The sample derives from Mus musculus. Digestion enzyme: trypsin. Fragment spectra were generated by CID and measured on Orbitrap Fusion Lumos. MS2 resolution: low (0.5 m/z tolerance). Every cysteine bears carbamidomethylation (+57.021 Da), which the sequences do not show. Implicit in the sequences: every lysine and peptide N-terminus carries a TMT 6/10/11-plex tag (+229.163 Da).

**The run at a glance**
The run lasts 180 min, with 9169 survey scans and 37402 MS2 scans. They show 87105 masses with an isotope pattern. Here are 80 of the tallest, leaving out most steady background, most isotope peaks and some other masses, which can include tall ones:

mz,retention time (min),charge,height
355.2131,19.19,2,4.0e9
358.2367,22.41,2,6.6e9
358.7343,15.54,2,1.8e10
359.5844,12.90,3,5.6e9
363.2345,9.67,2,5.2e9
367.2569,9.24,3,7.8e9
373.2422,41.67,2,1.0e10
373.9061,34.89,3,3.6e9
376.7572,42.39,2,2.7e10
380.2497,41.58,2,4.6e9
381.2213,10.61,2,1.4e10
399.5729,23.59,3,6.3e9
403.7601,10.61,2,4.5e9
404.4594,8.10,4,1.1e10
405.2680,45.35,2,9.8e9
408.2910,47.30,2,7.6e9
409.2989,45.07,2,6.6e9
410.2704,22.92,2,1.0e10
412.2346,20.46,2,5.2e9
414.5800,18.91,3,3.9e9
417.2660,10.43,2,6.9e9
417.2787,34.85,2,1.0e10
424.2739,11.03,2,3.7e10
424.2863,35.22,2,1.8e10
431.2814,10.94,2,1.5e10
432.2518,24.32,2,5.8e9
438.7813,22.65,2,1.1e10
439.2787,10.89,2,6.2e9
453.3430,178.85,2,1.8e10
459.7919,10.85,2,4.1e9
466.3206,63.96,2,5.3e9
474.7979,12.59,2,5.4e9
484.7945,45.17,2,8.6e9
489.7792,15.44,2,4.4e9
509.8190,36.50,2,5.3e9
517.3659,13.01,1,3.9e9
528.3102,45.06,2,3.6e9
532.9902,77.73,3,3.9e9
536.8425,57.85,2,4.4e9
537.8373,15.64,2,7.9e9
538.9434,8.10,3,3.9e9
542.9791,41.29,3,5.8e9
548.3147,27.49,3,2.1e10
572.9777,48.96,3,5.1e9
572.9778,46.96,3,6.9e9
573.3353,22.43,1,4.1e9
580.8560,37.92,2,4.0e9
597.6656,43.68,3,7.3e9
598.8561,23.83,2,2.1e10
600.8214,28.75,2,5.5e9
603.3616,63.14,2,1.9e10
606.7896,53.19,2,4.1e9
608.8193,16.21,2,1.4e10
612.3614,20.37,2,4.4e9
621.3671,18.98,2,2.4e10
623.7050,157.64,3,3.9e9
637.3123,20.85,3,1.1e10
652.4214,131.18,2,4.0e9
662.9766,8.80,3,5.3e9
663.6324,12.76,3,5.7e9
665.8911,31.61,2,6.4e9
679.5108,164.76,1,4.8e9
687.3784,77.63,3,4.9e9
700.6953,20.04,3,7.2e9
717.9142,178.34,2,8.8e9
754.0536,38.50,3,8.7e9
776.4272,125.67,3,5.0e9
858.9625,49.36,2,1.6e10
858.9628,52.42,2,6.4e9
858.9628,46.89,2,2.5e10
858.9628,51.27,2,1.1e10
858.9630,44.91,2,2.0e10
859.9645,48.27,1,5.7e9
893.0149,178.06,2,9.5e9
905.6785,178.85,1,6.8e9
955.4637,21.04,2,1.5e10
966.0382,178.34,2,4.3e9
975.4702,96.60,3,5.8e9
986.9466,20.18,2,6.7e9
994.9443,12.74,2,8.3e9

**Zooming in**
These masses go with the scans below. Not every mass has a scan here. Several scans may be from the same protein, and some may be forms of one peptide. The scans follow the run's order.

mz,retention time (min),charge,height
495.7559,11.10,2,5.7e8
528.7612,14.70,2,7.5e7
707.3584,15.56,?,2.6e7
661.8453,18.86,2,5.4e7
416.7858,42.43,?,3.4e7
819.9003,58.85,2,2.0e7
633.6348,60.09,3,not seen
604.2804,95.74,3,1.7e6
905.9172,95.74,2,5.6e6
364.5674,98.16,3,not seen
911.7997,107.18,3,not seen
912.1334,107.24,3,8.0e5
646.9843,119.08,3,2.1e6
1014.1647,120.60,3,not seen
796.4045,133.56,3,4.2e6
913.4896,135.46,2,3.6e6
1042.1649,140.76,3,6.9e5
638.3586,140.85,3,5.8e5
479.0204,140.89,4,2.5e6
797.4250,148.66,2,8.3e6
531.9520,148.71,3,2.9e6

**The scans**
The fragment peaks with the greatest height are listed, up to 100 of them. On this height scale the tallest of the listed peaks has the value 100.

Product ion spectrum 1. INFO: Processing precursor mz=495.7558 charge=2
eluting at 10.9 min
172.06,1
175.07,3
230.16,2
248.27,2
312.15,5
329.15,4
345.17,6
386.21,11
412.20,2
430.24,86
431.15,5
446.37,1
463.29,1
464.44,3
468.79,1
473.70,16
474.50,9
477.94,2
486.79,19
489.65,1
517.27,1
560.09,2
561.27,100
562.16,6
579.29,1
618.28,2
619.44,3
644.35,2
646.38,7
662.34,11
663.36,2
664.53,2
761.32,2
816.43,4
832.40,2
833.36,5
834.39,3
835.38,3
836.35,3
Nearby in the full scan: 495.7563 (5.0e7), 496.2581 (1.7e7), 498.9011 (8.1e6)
Peptide: DTDTPGR
Assignment confidence: 0.99
Protein: Peripherin-2 (Prph2, P15499)
Interpreted peaks: b3 at 561.27; y4 at 430.24; prec-H2O++ at 486.79; b4 at 662.34; y6 at 646.38; b1 at 345.17; b3 iso1 at 562.16; y4 iso1 at 431.15; y3-NH3 at 312.15; b6 at 816.43; y3 at 329.15; y1 at 175.07; y4-H2O at 412.20; b4 iso1 at 663.36; b4-H2O at 644.35

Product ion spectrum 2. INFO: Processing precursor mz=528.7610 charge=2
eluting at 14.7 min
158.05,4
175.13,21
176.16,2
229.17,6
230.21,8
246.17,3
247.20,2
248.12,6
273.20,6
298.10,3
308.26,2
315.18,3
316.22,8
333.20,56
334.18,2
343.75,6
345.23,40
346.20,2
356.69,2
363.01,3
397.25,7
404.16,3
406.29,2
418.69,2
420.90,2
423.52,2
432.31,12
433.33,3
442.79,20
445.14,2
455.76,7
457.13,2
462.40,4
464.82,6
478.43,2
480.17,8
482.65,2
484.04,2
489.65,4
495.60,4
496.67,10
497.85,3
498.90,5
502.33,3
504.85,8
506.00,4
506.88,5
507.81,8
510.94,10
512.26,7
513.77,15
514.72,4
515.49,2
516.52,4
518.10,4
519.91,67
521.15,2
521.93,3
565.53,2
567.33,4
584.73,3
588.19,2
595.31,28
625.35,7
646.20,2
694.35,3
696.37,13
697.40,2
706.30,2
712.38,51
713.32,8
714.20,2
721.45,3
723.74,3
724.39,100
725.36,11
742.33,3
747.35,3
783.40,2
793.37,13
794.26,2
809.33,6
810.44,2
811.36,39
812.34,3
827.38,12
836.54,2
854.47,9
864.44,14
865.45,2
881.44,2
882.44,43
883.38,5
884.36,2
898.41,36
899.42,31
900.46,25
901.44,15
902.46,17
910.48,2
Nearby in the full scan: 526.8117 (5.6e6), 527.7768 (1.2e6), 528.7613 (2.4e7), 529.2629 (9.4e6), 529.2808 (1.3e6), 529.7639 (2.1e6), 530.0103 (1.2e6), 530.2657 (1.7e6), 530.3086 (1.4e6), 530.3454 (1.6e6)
Peptide: DSYESAR
Assignment confidence: 0.99
Protein: Laminin subunit alpha-3 (Lama3, Q61789)
Interpreted peaks: b4 at 724.39; prec-H2O++ at 519.91; y3 at 333.20; y6 at 712.38; b6 at 882.44; b1 at 345.23; b5 at 811.36; b3 at 595.31; y1 at 175.13; b6-H2O at 864.44; b5-H2O at 793.37; a4 at 696.37; b2 at 432.31; b4 iso1 at 725.36; a6 at 854.47; y6 iso1 at 713.32; y3-NH3 at 316.22; y5 at 625.35; y2-NH3 at 229.17; b6 iso1 at 883.38; a3 at 567.33; b5 iso1 at 812.34; y3-H2O at 315.18; y2 at 246.17; b2 iso1 at 433.33; a2 at 404.16; y6-H2O at 694.35; a5 at 783.40; b5-H2O iso1 at 794.26; b6-H2O iso1 at 865.45

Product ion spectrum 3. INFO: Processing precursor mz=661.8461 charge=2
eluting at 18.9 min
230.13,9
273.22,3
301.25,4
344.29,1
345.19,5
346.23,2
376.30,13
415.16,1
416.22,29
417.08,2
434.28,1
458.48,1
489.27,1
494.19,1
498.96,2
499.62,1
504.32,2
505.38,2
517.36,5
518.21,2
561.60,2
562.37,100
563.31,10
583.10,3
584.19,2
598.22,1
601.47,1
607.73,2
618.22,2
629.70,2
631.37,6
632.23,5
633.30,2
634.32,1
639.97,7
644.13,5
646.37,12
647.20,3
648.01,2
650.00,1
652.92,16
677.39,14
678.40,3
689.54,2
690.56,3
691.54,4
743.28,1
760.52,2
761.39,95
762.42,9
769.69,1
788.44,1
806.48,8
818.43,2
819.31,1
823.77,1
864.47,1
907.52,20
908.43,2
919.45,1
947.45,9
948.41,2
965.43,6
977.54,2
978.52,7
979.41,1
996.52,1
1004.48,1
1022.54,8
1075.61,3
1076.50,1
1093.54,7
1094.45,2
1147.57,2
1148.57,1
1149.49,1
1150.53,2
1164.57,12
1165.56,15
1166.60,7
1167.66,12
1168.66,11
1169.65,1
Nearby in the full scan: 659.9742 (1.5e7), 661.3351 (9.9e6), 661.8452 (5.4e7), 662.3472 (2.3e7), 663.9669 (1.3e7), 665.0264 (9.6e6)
Peptide: ADTEN(deam)GEK
Assignment confidence: 0.99
Protein: Ryanodine receptor 1 (Ryr1, E9PZQ0)
Interpreted peaks: y3 at 562.37; b5 at 761.39; b2 at 416.22; y6 at 907.52; prec-H2O++ at 652.92; y4 at 677.39; y1 at 376.30; b4 at 646.37; y3 iso1 at 563.31; b5 iso1 at 762.42; b7 at 947.45; y7 at 1022.54; y5 at 806.48; b3 at 517.36; b1 at 301.25; b4 iso1 at 647.20; a1 at 273.22; y4 iso1 at 678.40; y2 at 505.38; b6 at 818.43; y6 iso1 at 908.43; b7 iso1 at 948.41; b2 iso1 at 417.08; b6 iso1 at 819.31

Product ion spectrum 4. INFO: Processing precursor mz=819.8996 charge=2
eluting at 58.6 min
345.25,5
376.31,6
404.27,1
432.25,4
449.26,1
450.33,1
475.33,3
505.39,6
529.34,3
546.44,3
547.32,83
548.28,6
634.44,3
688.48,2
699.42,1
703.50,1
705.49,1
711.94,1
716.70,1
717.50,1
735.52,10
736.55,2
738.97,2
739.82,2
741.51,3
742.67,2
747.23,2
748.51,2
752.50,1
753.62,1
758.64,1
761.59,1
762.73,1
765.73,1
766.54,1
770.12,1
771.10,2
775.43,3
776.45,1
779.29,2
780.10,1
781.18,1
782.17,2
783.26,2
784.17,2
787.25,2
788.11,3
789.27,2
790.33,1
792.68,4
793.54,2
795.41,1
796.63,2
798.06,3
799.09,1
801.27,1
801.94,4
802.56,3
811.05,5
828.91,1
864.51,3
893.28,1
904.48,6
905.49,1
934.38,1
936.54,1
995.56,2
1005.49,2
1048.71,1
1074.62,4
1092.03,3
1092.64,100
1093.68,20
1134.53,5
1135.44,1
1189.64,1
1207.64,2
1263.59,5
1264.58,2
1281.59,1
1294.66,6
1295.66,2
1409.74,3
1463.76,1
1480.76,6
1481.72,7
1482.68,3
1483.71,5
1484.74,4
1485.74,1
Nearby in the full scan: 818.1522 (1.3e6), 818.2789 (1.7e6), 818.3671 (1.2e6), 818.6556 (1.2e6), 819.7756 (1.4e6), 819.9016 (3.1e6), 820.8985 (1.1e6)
Peptide: DSDPMETEEK
Assignment confidence: 0.99
Protein: 26S proteasome non-ATPase regulatory subunit 1 (Psmd1, Q3TXS7)
Interpreted peaks: y7 at 1092.64; b3 at 547.32; y7 iso1 at 1093.68; y4 at 735.52; b3 iso1 at 548.28; y1 at 376.31; y2 at 505.39; b6 at 904.48; y9 at 1294.66; b1 at 345.25; b8 at 1134.53; b9 at 1263.59; prec-H2O++ at 811.05; y7-H2O at 1074.62; b2 at 432.25; b5 at 775.43; y3 at 634.44; y5 at 864.51; b3-H2O at 529.34; y8 at 1207.64; y4 iso1 at 736.55; b9 iso1 at 1264.58; y9 iso1 at 1295.66; b8 iso1 at 1135.44; b6 iso1 at 905.49; b5 iso1 at 776.45

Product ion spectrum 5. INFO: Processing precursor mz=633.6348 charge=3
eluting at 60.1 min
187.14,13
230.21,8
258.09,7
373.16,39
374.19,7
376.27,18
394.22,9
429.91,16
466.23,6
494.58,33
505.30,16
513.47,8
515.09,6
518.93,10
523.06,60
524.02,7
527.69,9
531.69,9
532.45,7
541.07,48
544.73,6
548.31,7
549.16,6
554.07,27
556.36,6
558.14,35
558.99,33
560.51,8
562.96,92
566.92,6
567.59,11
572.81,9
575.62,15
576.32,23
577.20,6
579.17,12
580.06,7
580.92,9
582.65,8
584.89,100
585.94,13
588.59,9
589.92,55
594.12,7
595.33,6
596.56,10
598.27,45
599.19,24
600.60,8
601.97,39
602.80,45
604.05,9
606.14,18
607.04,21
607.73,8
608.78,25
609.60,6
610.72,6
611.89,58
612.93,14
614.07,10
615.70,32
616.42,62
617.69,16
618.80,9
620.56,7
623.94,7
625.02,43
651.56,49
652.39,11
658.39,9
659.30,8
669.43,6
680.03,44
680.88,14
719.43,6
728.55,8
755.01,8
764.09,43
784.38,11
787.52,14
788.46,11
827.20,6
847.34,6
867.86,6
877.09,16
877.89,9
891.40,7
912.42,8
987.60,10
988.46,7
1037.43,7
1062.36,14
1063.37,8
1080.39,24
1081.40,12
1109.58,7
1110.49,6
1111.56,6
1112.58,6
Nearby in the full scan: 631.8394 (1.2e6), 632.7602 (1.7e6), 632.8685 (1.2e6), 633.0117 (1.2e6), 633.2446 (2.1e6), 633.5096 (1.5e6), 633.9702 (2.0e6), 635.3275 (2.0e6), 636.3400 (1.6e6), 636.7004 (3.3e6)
Peptide: SNQVEAEGADAGPAPEAG
Assignment confidence: 0.99
Protein: Peripherin-2 (Prph2, P15499)
Interpreted peaks: b11++ at 651.56; y6 at 541.07; y7 at 598.27; b12++ at 680.03; b14++ at 764.09; y4 at 373.16; b9++ at 558.14; b10++ at 615.70; b16++ at 877.09; b5 at 787.52; y9 at 784.38; b7 at 987.60; b4 at 658.39; y11 or b17++ at 912.42; b13++ at 728.55; b7 iso1 at 988.46; y3-H2O at 258.09; y4 iso1 at 374.19; y8 at 669.43

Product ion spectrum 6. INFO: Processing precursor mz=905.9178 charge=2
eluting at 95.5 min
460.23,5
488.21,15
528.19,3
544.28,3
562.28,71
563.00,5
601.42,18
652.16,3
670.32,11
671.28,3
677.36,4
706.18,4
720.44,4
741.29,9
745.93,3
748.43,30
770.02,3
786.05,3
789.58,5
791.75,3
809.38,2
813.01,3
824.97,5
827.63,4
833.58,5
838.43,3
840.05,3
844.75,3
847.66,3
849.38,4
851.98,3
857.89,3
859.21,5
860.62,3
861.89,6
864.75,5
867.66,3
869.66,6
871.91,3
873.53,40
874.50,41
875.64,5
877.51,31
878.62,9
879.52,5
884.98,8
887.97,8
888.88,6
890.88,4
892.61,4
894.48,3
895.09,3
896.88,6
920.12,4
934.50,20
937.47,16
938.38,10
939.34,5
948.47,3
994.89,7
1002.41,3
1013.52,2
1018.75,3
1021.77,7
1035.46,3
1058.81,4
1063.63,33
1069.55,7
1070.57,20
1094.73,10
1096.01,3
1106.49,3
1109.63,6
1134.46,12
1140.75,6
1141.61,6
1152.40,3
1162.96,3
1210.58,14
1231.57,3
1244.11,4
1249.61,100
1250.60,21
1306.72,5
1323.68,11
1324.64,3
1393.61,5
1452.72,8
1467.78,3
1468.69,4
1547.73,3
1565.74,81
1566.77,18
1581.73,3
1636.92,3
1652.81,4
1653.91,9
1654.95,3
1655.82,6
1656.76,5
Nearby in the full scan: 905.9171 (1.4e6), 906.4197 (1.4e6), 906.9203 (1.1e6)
Peptide: EELFEGEADGSGDAR
Assignment confidence: 0.99
Protein: Isoform 3 of Titin (Ttn, A2ASS6-3)
Interpreted peaks: b9 at 1249.61; b13 at 1565.74; y6 at 562.28; b7 or y11 at 1063.63; b5 or y9 at 877.51; y8 or b4 at 748.43; b9 iso1 at 1250.60; b6 or y10 at 934.50; b13 iso1 at 1566.77; b3 at 601.42; b2 or y5-NH3 at 488.21; y12 at 1210.58; y13 at 1323.68; y14 at 1452.72; a2 at 460.23; b11 at 1393.61; a4 at 720.44; y7 at 677.36; y6-H2O at 544.28; b13-H2O at 1547.73; y13 iso1 at 1324.64; b14 at 1636.92; b9-H2O at 1231.57

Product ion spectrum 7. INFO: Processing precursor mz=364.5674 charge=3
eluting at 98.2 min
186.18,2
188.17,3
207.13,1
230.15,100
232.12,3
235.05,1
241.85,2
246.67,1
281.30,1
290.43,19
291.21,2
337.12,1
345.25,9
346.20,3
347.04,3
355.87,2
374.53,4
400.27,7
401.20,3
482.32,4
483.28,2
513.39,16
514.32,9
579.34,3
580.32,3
Peptide: GLIPHLGR
Assignment confidence: 0.99
Protein: Laminin subunit alpha-3 (Lama3, Q61789)
Interpreted peaks: y5++ at 290.43; b3 at 513.39; y3 at 345.25; b2 at 400.27; y4 at 482.32; b5++ at 374.53; y5 at 579.34; y2 at 232.12; y4++ at 241.85

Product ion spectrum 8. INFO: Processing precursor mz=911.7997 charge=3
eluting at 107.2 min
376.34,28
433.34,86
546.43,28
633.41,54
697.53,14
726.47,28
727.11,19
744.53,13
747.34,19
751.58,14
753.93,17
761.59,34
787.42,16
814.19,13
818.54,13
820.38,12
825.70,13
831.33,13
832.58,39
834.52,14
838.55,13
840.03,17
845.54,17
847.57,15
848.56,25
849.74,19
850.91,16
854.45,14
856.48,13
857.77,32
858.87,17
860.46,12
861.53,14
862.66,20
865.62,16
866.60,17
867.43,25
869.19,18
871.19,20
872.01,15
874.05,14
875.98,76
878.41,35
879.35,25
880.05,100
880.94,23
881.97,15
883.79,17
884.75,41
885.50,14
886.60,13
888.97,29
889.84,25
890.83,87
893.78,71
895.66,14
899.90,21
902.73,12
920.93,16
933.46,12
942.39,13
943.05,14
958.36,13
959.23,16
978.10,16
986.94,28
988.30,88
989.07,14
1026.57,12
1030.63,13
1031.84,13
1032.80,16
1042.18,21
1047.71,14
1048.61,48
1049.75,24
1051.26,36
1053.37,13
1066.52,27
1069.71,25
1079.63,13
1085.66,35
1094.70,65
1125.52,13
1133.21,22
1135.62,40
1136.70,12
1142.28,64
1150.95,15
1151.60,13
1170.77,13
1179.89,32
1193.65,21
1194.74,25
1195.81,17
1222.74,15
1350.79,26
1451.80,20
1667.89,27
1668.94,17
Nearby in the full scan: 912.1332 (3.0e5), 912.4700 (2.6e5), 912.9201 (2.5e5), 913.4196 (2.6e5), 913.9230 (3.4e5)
Peptide: VESTTTSLSSQTSESM(ox)AQSLGK
Assignment confidence: 0.99
Protein: Alpha-protein kinase 3 (Alpk3, Q924C5)
Interpreted peaks: y2 at 433.34; b19++ at 1094.70; b20-H2O++ at 1142.28; y4 at 633.41; b8 at 1048.61; b9 at 1135.62; y6 at 832.58; b18++ at 1051.26; b19-H2O++ at 1085.66; b15++ at 878.41; y5 at 761.59; b21++ at 1179.89; b17++ at 986.94; y1 at 376.34; b12++ at 726.47; y3 at 546.43; y8 at 1066.52; b14 at 1667.89; b11 at 1350.79; b6 at 848.56; b8 iso1 at 1049.75; b18-H2O++ at 1042.18; y15++ at 899.90; b12 at 1451.80; b14 iso1 at 1668.94; b10 at 1222.74; b14++ or y14-H2O++ at 834.52; y5-NH3 at 744.53; b21-H2O++ at 1170.77; b8-H2O at 1030.63; b9 iso1 at 1136.70

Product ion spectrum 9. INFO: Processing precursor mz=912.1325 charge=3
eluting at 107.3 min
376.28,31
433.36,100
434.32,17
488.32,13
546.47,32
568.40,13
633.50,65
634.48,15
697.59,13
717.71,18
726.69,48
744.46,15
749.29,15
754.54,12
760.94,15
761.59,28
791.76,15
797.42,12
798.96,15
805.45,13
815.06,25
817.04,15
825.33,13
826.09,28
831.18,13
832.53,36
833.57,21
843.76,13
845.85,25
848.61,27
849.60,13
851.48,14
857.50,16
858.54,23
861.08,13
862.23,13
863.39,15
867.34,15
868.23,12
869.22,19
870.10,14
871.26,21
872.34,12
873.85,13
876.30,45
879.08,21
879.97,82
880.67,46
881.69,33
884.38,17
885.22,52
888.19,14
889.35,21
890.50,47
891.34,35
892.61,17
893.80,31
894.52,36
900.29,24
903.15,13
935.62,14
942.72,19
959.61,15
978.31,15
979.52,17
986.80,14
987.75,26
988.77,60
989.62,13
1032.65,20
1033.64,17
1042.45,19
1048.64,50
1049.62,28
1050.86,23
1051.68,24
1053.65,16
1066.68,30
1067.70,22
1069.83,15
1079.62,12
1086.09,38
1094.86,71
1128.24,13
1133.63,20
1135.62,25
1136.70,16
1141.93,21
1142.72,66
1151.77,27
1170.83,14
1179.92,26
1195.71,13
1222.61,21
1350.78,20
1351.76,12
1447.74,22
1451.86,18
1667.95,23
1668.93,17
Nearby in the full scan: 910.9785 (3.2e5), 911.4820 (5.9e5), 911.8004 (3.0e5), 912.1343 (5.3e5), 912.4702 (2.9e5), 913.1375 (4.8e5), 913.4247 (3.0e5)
Peptide: VESTTTSLSSQTSESM(ox)AQSLGK as its M+1 isotope
Assignment confidence: 0.85
Competing matches: VESTTTSLSSQ(deam)TSESM(ox)AQSLGK (prob. 0.10)
Deamidation and a 13C precursor both add about 1 Da.
Protein: Alpha-protein kinase 3 (Alpk3, Q924C5)
Interpreted peaks for the first candidate: y2 at 433.36; b19++ or y19++ at 1094.86; y4 at 633.50; b8 at 1048.64; b12++ at 726.69; y6 at 832.53; y3 at 546.47; y1 at 376.28; y8 at 1066.68; y5 at 761.59; b6 at 848.61; b21++ at 1179.92; b9 at 1135.62; y15++ at 900.29; b14 at 1667.95; y8 iso1 at 1067.70; y6 iso1 at 833.57; b10 at 1222.61; b11 at 1350.78; b12 at 1451.86; y7 at 979.52; y2 iso1 at 434.32; b14 iso1 at 1668.93; b9 iso1 at 1136.70; b13-H2O++ at 760.94; y4 iso1 at 634.48; b7 at 935.62; b6 iso1 at 849.60; y9 at 1195.71; y14++ at 843.76; b11 iso1 at 1351.76

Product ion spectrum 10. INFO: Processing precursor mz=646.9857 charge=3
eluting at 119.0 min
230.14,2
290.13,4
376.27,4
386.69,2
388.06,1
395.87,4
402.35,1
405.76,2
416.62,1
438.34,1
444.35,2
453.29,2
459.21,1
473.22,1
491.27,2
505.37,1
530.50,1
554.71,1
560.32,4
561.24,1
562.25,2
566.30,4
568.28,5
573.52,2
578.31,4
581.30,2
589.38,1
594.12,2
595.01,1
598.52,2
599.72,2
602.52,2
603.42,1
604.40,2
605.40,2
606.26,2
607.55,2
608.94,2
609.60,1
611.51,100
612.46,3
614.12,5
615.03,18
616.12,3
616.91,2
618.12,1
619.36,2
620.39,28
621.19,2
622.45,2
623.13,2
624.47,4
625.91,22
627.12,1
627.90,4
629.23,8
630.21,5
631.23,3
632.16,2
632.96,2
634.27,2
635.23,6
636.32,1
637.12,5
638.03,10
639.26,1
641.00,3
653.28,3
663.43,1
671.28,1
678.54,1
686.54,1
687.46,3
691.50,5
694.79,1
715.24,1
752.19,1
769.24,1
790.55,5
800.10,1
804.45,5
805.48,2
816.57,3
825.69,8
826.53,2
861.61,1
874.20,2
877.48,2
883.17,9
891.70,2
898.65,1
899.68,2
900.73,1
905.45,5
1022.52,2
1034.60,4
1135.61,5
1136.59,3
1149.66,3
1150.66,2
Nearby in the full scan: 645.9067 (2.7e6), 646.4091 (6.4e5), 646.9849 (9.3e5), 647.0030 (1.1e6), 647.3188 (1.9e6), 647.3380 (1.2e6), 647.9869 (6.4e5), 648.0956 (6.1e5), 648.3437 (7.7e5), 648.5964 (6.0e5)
Peptide: ASW(kyn)ILTEDHSFEDR
Assignment confidence: 0.90
Protein: Ryanodine receptor 1 (Ryr1, E9PZQ0)
Interpreted peaks: b13++ at 883.17; b12++ at 825.69; y9 at 1135.61; b5 at 804.45; y6 at 790.55; y9++ at 568.28; b4 at 691.50; b3 at 578.31; b3-H2O at 560.32; y2 at 290.13; y4 at 566.30; b8 at 1149.66; y9 iso1 at 1136.59; y5 at 653.28; b10++ at 687.46; b5 iso1 at 805.48; b8 iso1 at 1150.66; b3-H2O iso1 at 561.24

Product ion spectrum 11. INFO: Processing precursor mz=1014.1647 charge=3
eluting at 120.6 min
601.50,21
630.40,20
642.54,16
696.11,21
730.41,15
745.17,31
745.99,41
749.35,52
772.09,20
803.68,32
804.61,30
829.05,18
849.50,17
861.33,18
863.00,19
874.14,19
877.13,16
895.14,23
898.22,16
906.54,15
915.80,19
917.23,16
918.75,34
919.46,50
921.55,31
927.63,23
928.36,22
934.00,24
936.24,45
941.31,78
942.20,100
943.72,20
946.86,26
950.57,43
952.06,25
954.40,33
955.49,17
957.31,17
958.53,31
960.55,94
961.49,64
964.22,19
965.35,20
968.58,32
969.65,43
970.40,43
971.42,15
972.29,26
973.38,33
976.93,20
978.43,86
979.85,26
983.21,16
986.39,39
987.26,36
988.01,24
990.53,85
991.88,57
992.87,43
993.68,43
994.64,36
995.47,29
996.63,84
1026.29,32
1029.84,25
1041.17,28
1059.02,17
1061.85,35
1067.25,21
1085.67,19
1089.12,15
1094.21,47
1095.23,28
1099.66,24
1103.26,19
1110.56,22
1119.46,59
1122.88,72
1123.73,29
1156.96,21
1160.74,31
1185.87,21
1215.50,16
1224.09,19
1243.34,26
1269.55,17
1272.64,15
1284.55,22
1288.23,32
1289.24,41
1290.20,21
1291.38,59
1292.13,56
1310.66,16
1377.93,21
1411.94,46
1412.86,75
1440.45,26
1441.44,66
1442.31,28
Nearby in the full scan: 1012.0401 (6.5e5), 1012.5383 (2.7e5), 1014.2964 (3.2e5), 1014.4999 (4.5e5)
Peptide: QFHSQIESTGM(ox)NFQGLAN(deam)GQQDK
Assignment confidence: 0.95
Protein: Isoform 3 of Titin (Ttn, A2ASS6-3)
Interpreted peaks: y7 at 990.53; b14++ at 941.31; b18++ at 1119.46; y6 at 919.46; b15++ at 969.65; b17++ at 1061.85; b12++ at 803.68; b16++ at 1026.29; y9 at 1160.74; b7 at 1099.66; b9-H2O at 1269.55; b3 at 642.54; b13++ at 877.13; y4-NH3 at 730.41

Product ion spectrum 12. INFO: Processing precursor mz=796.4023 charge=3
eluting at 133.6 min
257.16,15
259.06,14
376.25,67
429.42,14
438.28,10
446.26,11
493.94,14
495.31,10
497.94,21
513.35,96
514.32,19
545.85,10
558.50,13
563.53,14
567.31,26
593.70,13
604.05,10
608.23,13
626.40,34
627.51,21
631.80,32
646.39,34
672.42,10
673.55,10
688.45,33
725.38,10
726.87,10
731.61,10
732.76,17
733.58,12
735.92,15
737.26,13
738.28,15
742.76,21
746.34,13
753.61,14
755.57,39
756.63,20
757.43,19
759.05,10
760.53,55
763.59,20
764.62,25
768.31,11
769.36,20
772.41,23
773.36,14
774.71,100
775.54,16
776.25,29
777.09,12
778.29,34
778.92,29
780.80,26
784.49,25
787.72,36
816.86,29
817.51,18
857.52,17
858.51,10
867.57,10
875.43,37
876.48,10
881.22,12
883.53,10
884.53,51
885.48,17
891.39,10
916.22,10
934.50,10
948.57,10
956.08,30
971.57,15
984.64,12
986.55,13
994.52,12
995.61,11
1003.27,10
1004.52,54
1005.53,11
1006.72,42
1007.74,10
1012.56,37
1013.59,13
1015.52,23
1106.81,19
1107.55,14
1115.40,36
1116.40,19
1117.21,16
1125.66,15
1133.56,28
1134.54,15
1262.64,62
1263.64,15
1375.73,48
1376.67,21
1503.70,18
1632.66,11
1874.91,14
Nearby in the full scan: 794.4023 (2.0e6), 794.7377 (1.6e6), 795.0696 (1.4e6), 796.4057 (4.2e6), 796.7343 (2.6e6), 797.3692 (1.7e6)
Peptide: SEAEQTEEELQEEIHK
Assignment confidence: 0.99
Protein: Mitochondrial Rho GTPase 2 (Rhot2, Q8JZN7)
Interpreted peaks: y2 at 513.35; y1 at 376.25; b9 at 1262.64; b7 at 1004.52; y5 at 884.53; b10 at 1375.73; b15++ at 1006.72; y4 at 755.57; b6 at 875.43; y6 at 1012.56; y3 at 626.40; b4 at 646.39; b10++ at 688.45; b9++ at 631.80; b12++ at 816.86; b8 at 1133.56; b8++ at 567.31; b10 iso1 at 1376.67; y4 iso1 at 756.63; y2 iso1 at 514.32; b11 at 1503.70; b6-H2O at 857.52; y5 iso1 at 885.48; b9 iso1 at 1263.64; b8 iso1 at 1134.54; y14++ at 971.57; y2++ at 257.16; y7 at 1125.66; y7++ at 563.53; b14 at 1874.91; b8-H2O++ at 558.50; b7-H2O at 986.55; y6 iso1 at 1013.59; b2 at 446.26; b7 iso1 at 1005.53; b6 iso1 at 876.48; y2-H2O at 495.31; b6-H2O iso1 at 858.51

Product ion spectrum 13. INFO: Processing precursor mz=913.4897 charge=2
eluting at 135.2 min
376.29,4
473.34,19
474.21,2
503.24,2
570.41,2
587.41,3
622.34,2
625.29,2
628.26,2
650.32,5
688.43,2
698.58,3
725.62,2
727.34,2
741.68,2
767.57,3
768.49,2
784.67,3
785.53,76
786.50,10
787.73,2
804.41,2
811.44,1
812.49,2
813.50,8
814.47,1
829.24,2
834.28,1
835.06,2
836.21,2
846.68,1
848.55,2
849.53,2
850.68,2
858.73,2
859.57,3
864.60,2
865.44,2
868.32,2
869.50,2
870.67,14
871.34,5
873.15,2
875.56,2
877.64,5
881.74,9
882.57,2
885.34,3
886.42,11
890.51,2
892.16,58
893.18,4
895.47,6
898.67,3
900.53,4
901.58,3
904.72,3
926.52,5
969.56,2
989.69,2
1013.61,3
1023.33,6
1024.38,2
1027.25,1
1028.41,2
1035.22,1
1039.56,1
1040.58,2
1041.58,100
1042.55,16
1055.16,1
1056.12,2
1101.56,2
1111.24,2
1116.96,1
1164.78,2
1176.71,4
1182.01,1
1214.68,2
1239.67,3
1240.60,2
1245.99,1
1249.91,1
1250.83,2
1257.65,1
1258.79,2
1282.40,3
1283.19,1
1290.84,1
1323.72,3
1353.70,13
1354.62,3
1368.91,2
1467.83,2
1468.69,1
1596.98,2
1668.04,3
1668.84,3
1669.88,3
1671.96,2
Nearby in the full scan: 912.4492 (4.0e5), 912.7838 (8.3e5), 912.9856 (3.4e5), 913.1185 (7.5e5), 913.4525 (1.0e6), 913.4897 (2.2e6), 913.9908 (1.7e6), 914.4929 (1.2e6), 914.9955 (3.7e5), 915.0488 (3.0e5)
Peptide: EGSFYLDPTNPK
Assignment confidence: 0.99
Protein: Laminin subunit alpha-3 (Lama3, Q61789)
Interpreted peaks: b7 at 1041.58; y5 at 785.53; y2 at 473.34; b7 iso1 at 1042.55; b10 at 1353.70; y5 iso1 at 786.50; b5 at 813.50; b6 at 926.52; b4 at 650.32; y1 at 376.29; y6 at 900.53; y8 at 1176.71; y7 at 1013.61; y3 at 587.41; prec-H2O++ at 904.72; y5-H2O at 767.57; b10 iso1 at 1354.62; y9 at 1323.72; y6 iso1 at 901.58; b9 at 1239.67; y11 at 1467.83; a4 at 622.34; b3 at 503.24; y2 iso1 at 474.21; b9 iso1 at 1240.60; b5 iso1 at 814.47; y11 iso1 at 1468.69

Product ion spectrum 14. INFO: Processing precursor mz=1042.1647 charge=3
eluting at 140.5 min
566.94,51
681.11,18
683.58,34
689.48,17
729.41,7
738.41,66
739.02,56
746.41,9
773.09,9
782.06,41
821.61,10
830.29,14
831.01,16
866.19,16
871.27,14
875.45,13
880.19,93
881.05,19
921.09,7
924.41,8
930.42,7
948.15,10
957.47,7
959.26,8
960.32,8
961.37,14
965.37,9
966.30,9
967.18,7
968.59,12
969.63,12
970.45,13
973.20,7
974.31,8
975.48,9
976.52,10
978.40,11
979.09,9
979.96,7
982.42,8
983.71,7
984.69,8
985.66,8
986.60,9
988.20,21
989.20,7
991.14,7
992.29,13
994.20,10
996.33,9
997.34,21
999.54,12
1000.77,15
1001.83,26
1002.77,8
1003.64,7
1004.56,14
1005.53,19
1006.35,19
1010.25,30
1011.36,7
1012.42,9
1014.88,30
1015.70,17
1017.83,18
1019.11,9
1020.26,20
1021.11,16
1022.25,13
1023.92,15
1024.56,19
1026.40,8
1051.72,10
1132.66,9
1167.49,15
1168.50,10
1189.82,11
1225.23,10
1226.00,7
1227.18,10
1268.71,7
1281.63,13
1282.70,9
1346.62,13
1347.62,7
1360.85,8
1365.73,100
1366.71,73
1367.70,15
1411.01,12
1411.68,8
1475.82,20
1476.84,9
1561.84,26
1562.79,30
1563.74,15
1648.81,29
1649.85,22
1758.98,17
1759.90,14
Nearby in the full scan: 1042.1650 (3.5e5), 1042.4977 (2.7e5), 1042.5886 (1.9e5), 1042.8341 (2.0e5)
Peptide: RTSN(deam)TVQDVEDSPVPTYEEALEEER as its M+1 isotope
Assignment confidence: 0.70
Protein: Isoform 3 of Titin (Ttn, A2ASS6-3), if the peptide is right
Interpreted peaks: y11 at 1365.73; b14++ at 880.19; y11 iso1 at 1366.71; b11++ at 738.41; b8++ at 566.94; y11++ at 683.58; b12 at 1562.79; y14 at 1648.81; y13 at 1561.84; y14 iso1 at 1649.85; b11 at 1475.82; b10++ at 681.11; b14 at 1758.98; b4 at 689.48; y9 or y20++ at 1167.49; b12 iso1 at 1563.74; y8 at 1004.56; b14 iso1 at 1759.90; y7 at 875.45; b21++ at 1281.63; b23++ at 1411.01; b19++ at 1189.82; b13-H2O++ at 821.61; b17-H2O++ at 1051.72; b20++ at 1225.23; b11 iso1 at 1476.84; b8 at 1132.66; y6 at 746.41; b16++ at 979.09; b10 or y24-H2O++ at 1360.85; y10 at 1268.71; y6-NH3 at 729.41

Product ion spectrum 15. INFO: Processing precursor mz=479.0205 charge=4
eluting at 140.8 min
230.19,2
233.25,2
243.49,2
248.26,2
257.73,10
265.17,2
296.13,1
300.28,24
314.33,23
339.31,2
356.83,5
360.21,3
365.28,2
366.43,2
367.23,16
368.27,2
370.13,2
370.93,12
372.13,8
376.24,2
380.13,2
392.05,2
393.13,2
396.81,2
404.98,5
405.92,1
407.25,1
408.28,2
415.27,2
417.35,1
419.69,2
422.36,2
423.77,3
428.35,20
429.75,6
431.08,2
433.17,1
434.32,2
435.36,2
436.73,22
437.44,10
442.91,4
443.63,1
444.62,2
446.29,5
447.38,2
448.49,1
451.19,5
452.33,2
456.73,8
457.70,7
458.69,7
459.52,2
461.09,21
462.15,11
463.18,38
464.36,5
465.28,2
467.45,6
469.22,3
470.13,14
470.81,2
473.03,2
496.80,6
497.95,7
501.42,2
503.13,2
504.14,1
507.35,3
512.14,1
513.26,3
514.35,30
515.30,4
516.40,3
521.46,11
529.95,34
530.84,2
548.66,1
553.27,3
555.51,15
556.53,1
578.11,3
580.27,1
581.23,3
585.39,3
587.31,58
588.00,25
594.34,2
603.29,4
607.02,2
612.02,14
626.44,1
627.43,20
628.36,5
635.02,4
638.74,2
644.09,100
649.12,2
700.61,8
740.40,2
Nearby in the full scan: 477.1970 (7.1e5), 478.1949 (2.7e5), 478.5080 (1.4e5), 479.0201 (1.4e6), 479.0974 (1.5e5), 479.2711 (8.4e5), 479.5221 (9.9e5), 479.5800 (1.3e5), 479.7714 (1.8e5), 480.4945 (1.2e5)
Peptide: HFLLDGELRPLAM(ox)R
Assignment confidence: 0.99
Protein: Laminin subunit alpha-3 (Lama3, Q61789)
Interpreted peaks: y11++ at 644.09; y10++ at 587.31; y9++ at 529.95; b2 at 514.35; b3++ at 314.33; y7++ at 436.73; b5++ or y7-NH3++ at 428.35; b3 at 627.43; b1 at 367.23; b10+++ at 470.13; b4++ at 370.93; b2++ at 257.73; b3 iso1 at 628.36; y5 at 603.29; b2 iso1 at 515.30; b1 iso1 at 368.27; y3 at 393.13

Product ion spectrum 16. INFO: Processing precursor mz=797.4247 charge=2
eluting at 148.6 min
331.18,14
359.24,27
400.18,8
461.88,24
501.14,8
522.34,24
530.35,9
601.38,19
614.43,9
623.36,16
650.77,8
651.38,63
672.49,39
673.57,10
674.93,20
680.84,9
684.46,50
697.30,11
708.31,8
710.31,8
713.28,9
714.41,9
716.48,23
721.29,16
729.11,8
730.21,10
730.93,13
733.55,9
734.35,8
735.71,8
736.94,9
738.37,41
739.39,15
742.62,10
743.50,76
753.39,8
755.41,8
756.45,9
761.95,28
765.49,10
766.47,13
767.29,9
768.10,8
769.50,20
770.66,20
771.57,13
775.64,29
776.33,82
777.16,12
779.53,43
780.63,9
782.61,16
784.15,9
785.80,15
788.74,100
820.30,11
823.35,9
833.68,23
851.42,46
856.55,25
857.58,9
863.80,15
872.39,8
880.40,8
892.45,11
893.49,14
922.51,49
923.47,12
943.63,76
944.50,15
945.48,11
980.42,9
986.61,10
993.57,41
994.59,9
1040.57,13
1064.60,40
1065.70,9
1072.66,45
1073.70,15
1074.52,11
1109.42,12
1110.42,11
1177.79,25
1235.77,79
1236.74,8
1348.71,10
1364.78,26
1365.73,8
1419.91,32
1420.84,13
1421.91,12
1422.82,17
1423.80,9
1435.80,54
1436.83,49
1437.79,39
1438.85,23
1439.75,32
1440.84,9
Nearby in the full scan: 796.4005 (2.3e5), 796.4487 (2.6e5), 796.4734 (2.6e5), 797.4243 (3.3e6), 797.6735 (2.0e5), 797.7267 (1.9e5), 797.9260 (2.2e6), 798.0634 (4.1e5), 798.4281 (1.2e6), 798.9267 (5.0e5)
Peptide: EYESLAAALNGAR
Assignment confidence: 0.99
Protein: Laminin subunit alpha-3 (Lama3, Q61789)
Interpreted peaks: prec-H2O++ at 788.74; y12 at 1235.77; y8 at 743.50; y10 at 943.63; b3 at 651.38; b6 at 922.51; b5 at 851.42; y11 at 1072.66; b4 at 738.37; b7 at 993.57; b8 at 1064.60; y7 at 672.49; b12 at 1419.91; b1 at 359.24; b9 at 1177.79; y9 at 856.55; b2 at 522.34; y6 at 601.38; a3 at 623.36; y11 iso1 at 1073.70; y10 iso1 at 944.50; b4 iso1 at 739.39; b12 iso1 at 1420.84; b6 iso1 at 923.47; b11 at 1348.71; y7 iso1 at 673.57; y5 at 530.35; b8 iso1 at 1065.70; y9 iso1 at 857.58; b7 iso1 at 994.59; y12 iso1 at 1236.74; y4-NH3 at 400.18

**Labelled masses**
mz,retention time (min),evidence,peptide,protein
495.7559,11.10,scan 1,DTDTPGR,Prph2
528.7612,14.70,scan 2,DSYESAR,Lama3
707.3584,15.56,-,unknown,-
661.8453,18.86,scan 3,ADTEN(deam)GEK,Ryr1
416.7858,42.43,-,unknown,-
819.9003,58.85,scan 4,DSDPMETEEK,Psmd1
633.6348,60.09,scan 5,SNQVEAEGADAGPAPEAG,Prph2
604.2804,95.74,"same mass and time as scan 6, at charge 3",EELFEGEADGSGDAR,Ttn
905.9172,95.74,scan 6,EELFEGEADGSGDAR,Ttn
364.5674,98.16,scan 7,GLIPHLGR,Lama3
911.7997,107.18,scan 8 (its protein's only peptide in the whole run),VESTTTSLSSQTSESM(ox)AQSLGK,Alpk3 (rests on one peptide)
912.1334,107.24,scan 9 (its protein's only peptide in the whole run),VESTTTSLSSQTSESM(ox)AQSLGK as its M+1 isotope,Alpk3 (rests on one peptide)
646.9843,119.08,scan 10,ASW(kyn)ILTEDHSFEDR,Ryr1
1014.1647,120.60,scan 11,QFHSQIESTGM(ox)NFQGLAN(deam)GQQDK,Ttn
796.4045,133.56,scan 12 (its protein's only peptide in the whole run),SEAEQTEEELQEEIHK,Rhot2 (rests on one peptide)
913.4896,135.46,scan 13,EGSFYLDPTNPK,Lama3
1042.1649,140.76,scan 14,RTSN(deam)TVQDVEDSPVPTYEEALEEER as its M+1 isotope (uncertain),"Ttn, if the peptide is right"
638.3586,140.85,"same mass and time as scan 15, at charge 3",HFLLDGELRPLAM(ox)R,Lama3
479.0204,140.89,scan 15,HFLLDGELRPLAM(ox)R,Lama3
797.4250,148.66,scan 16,EYESLAAALNGAR,Lama3
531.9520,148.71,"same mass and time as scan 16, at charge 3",EYESLAAALNGAR,Lama3

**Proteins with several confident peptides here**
- Scans 1 and 5: 2 peptides of Peripherin-2 (Prph2, P15499). These scans cover residues 143-149 and 329-346 of its 346 residues.
- Scans 2, 7, 13, 15 and 16: 5 peptides of Laminin subunit alpha-3 (Lama3, Q61789). These scans cover residues 912-925, 1116-1123, 1437-1448, 2104-2116 and 2314-2320 of its 3330 residues.
- Scans 3 and 10: 2 peptides of Ryanodine receptor 1 (Ryr1, E9PZQ0). These scans cover residues 3660-3673 and 4499-4506 of its 5035 residues.
- Scans 6 and 11: 2 peptides of Isoform 3 of Titin (Ttn, A2ASS6-3). These scans cover residues 3414-3428 and 4524-4546 of its 5508 residues. Scan 14 may belong here too.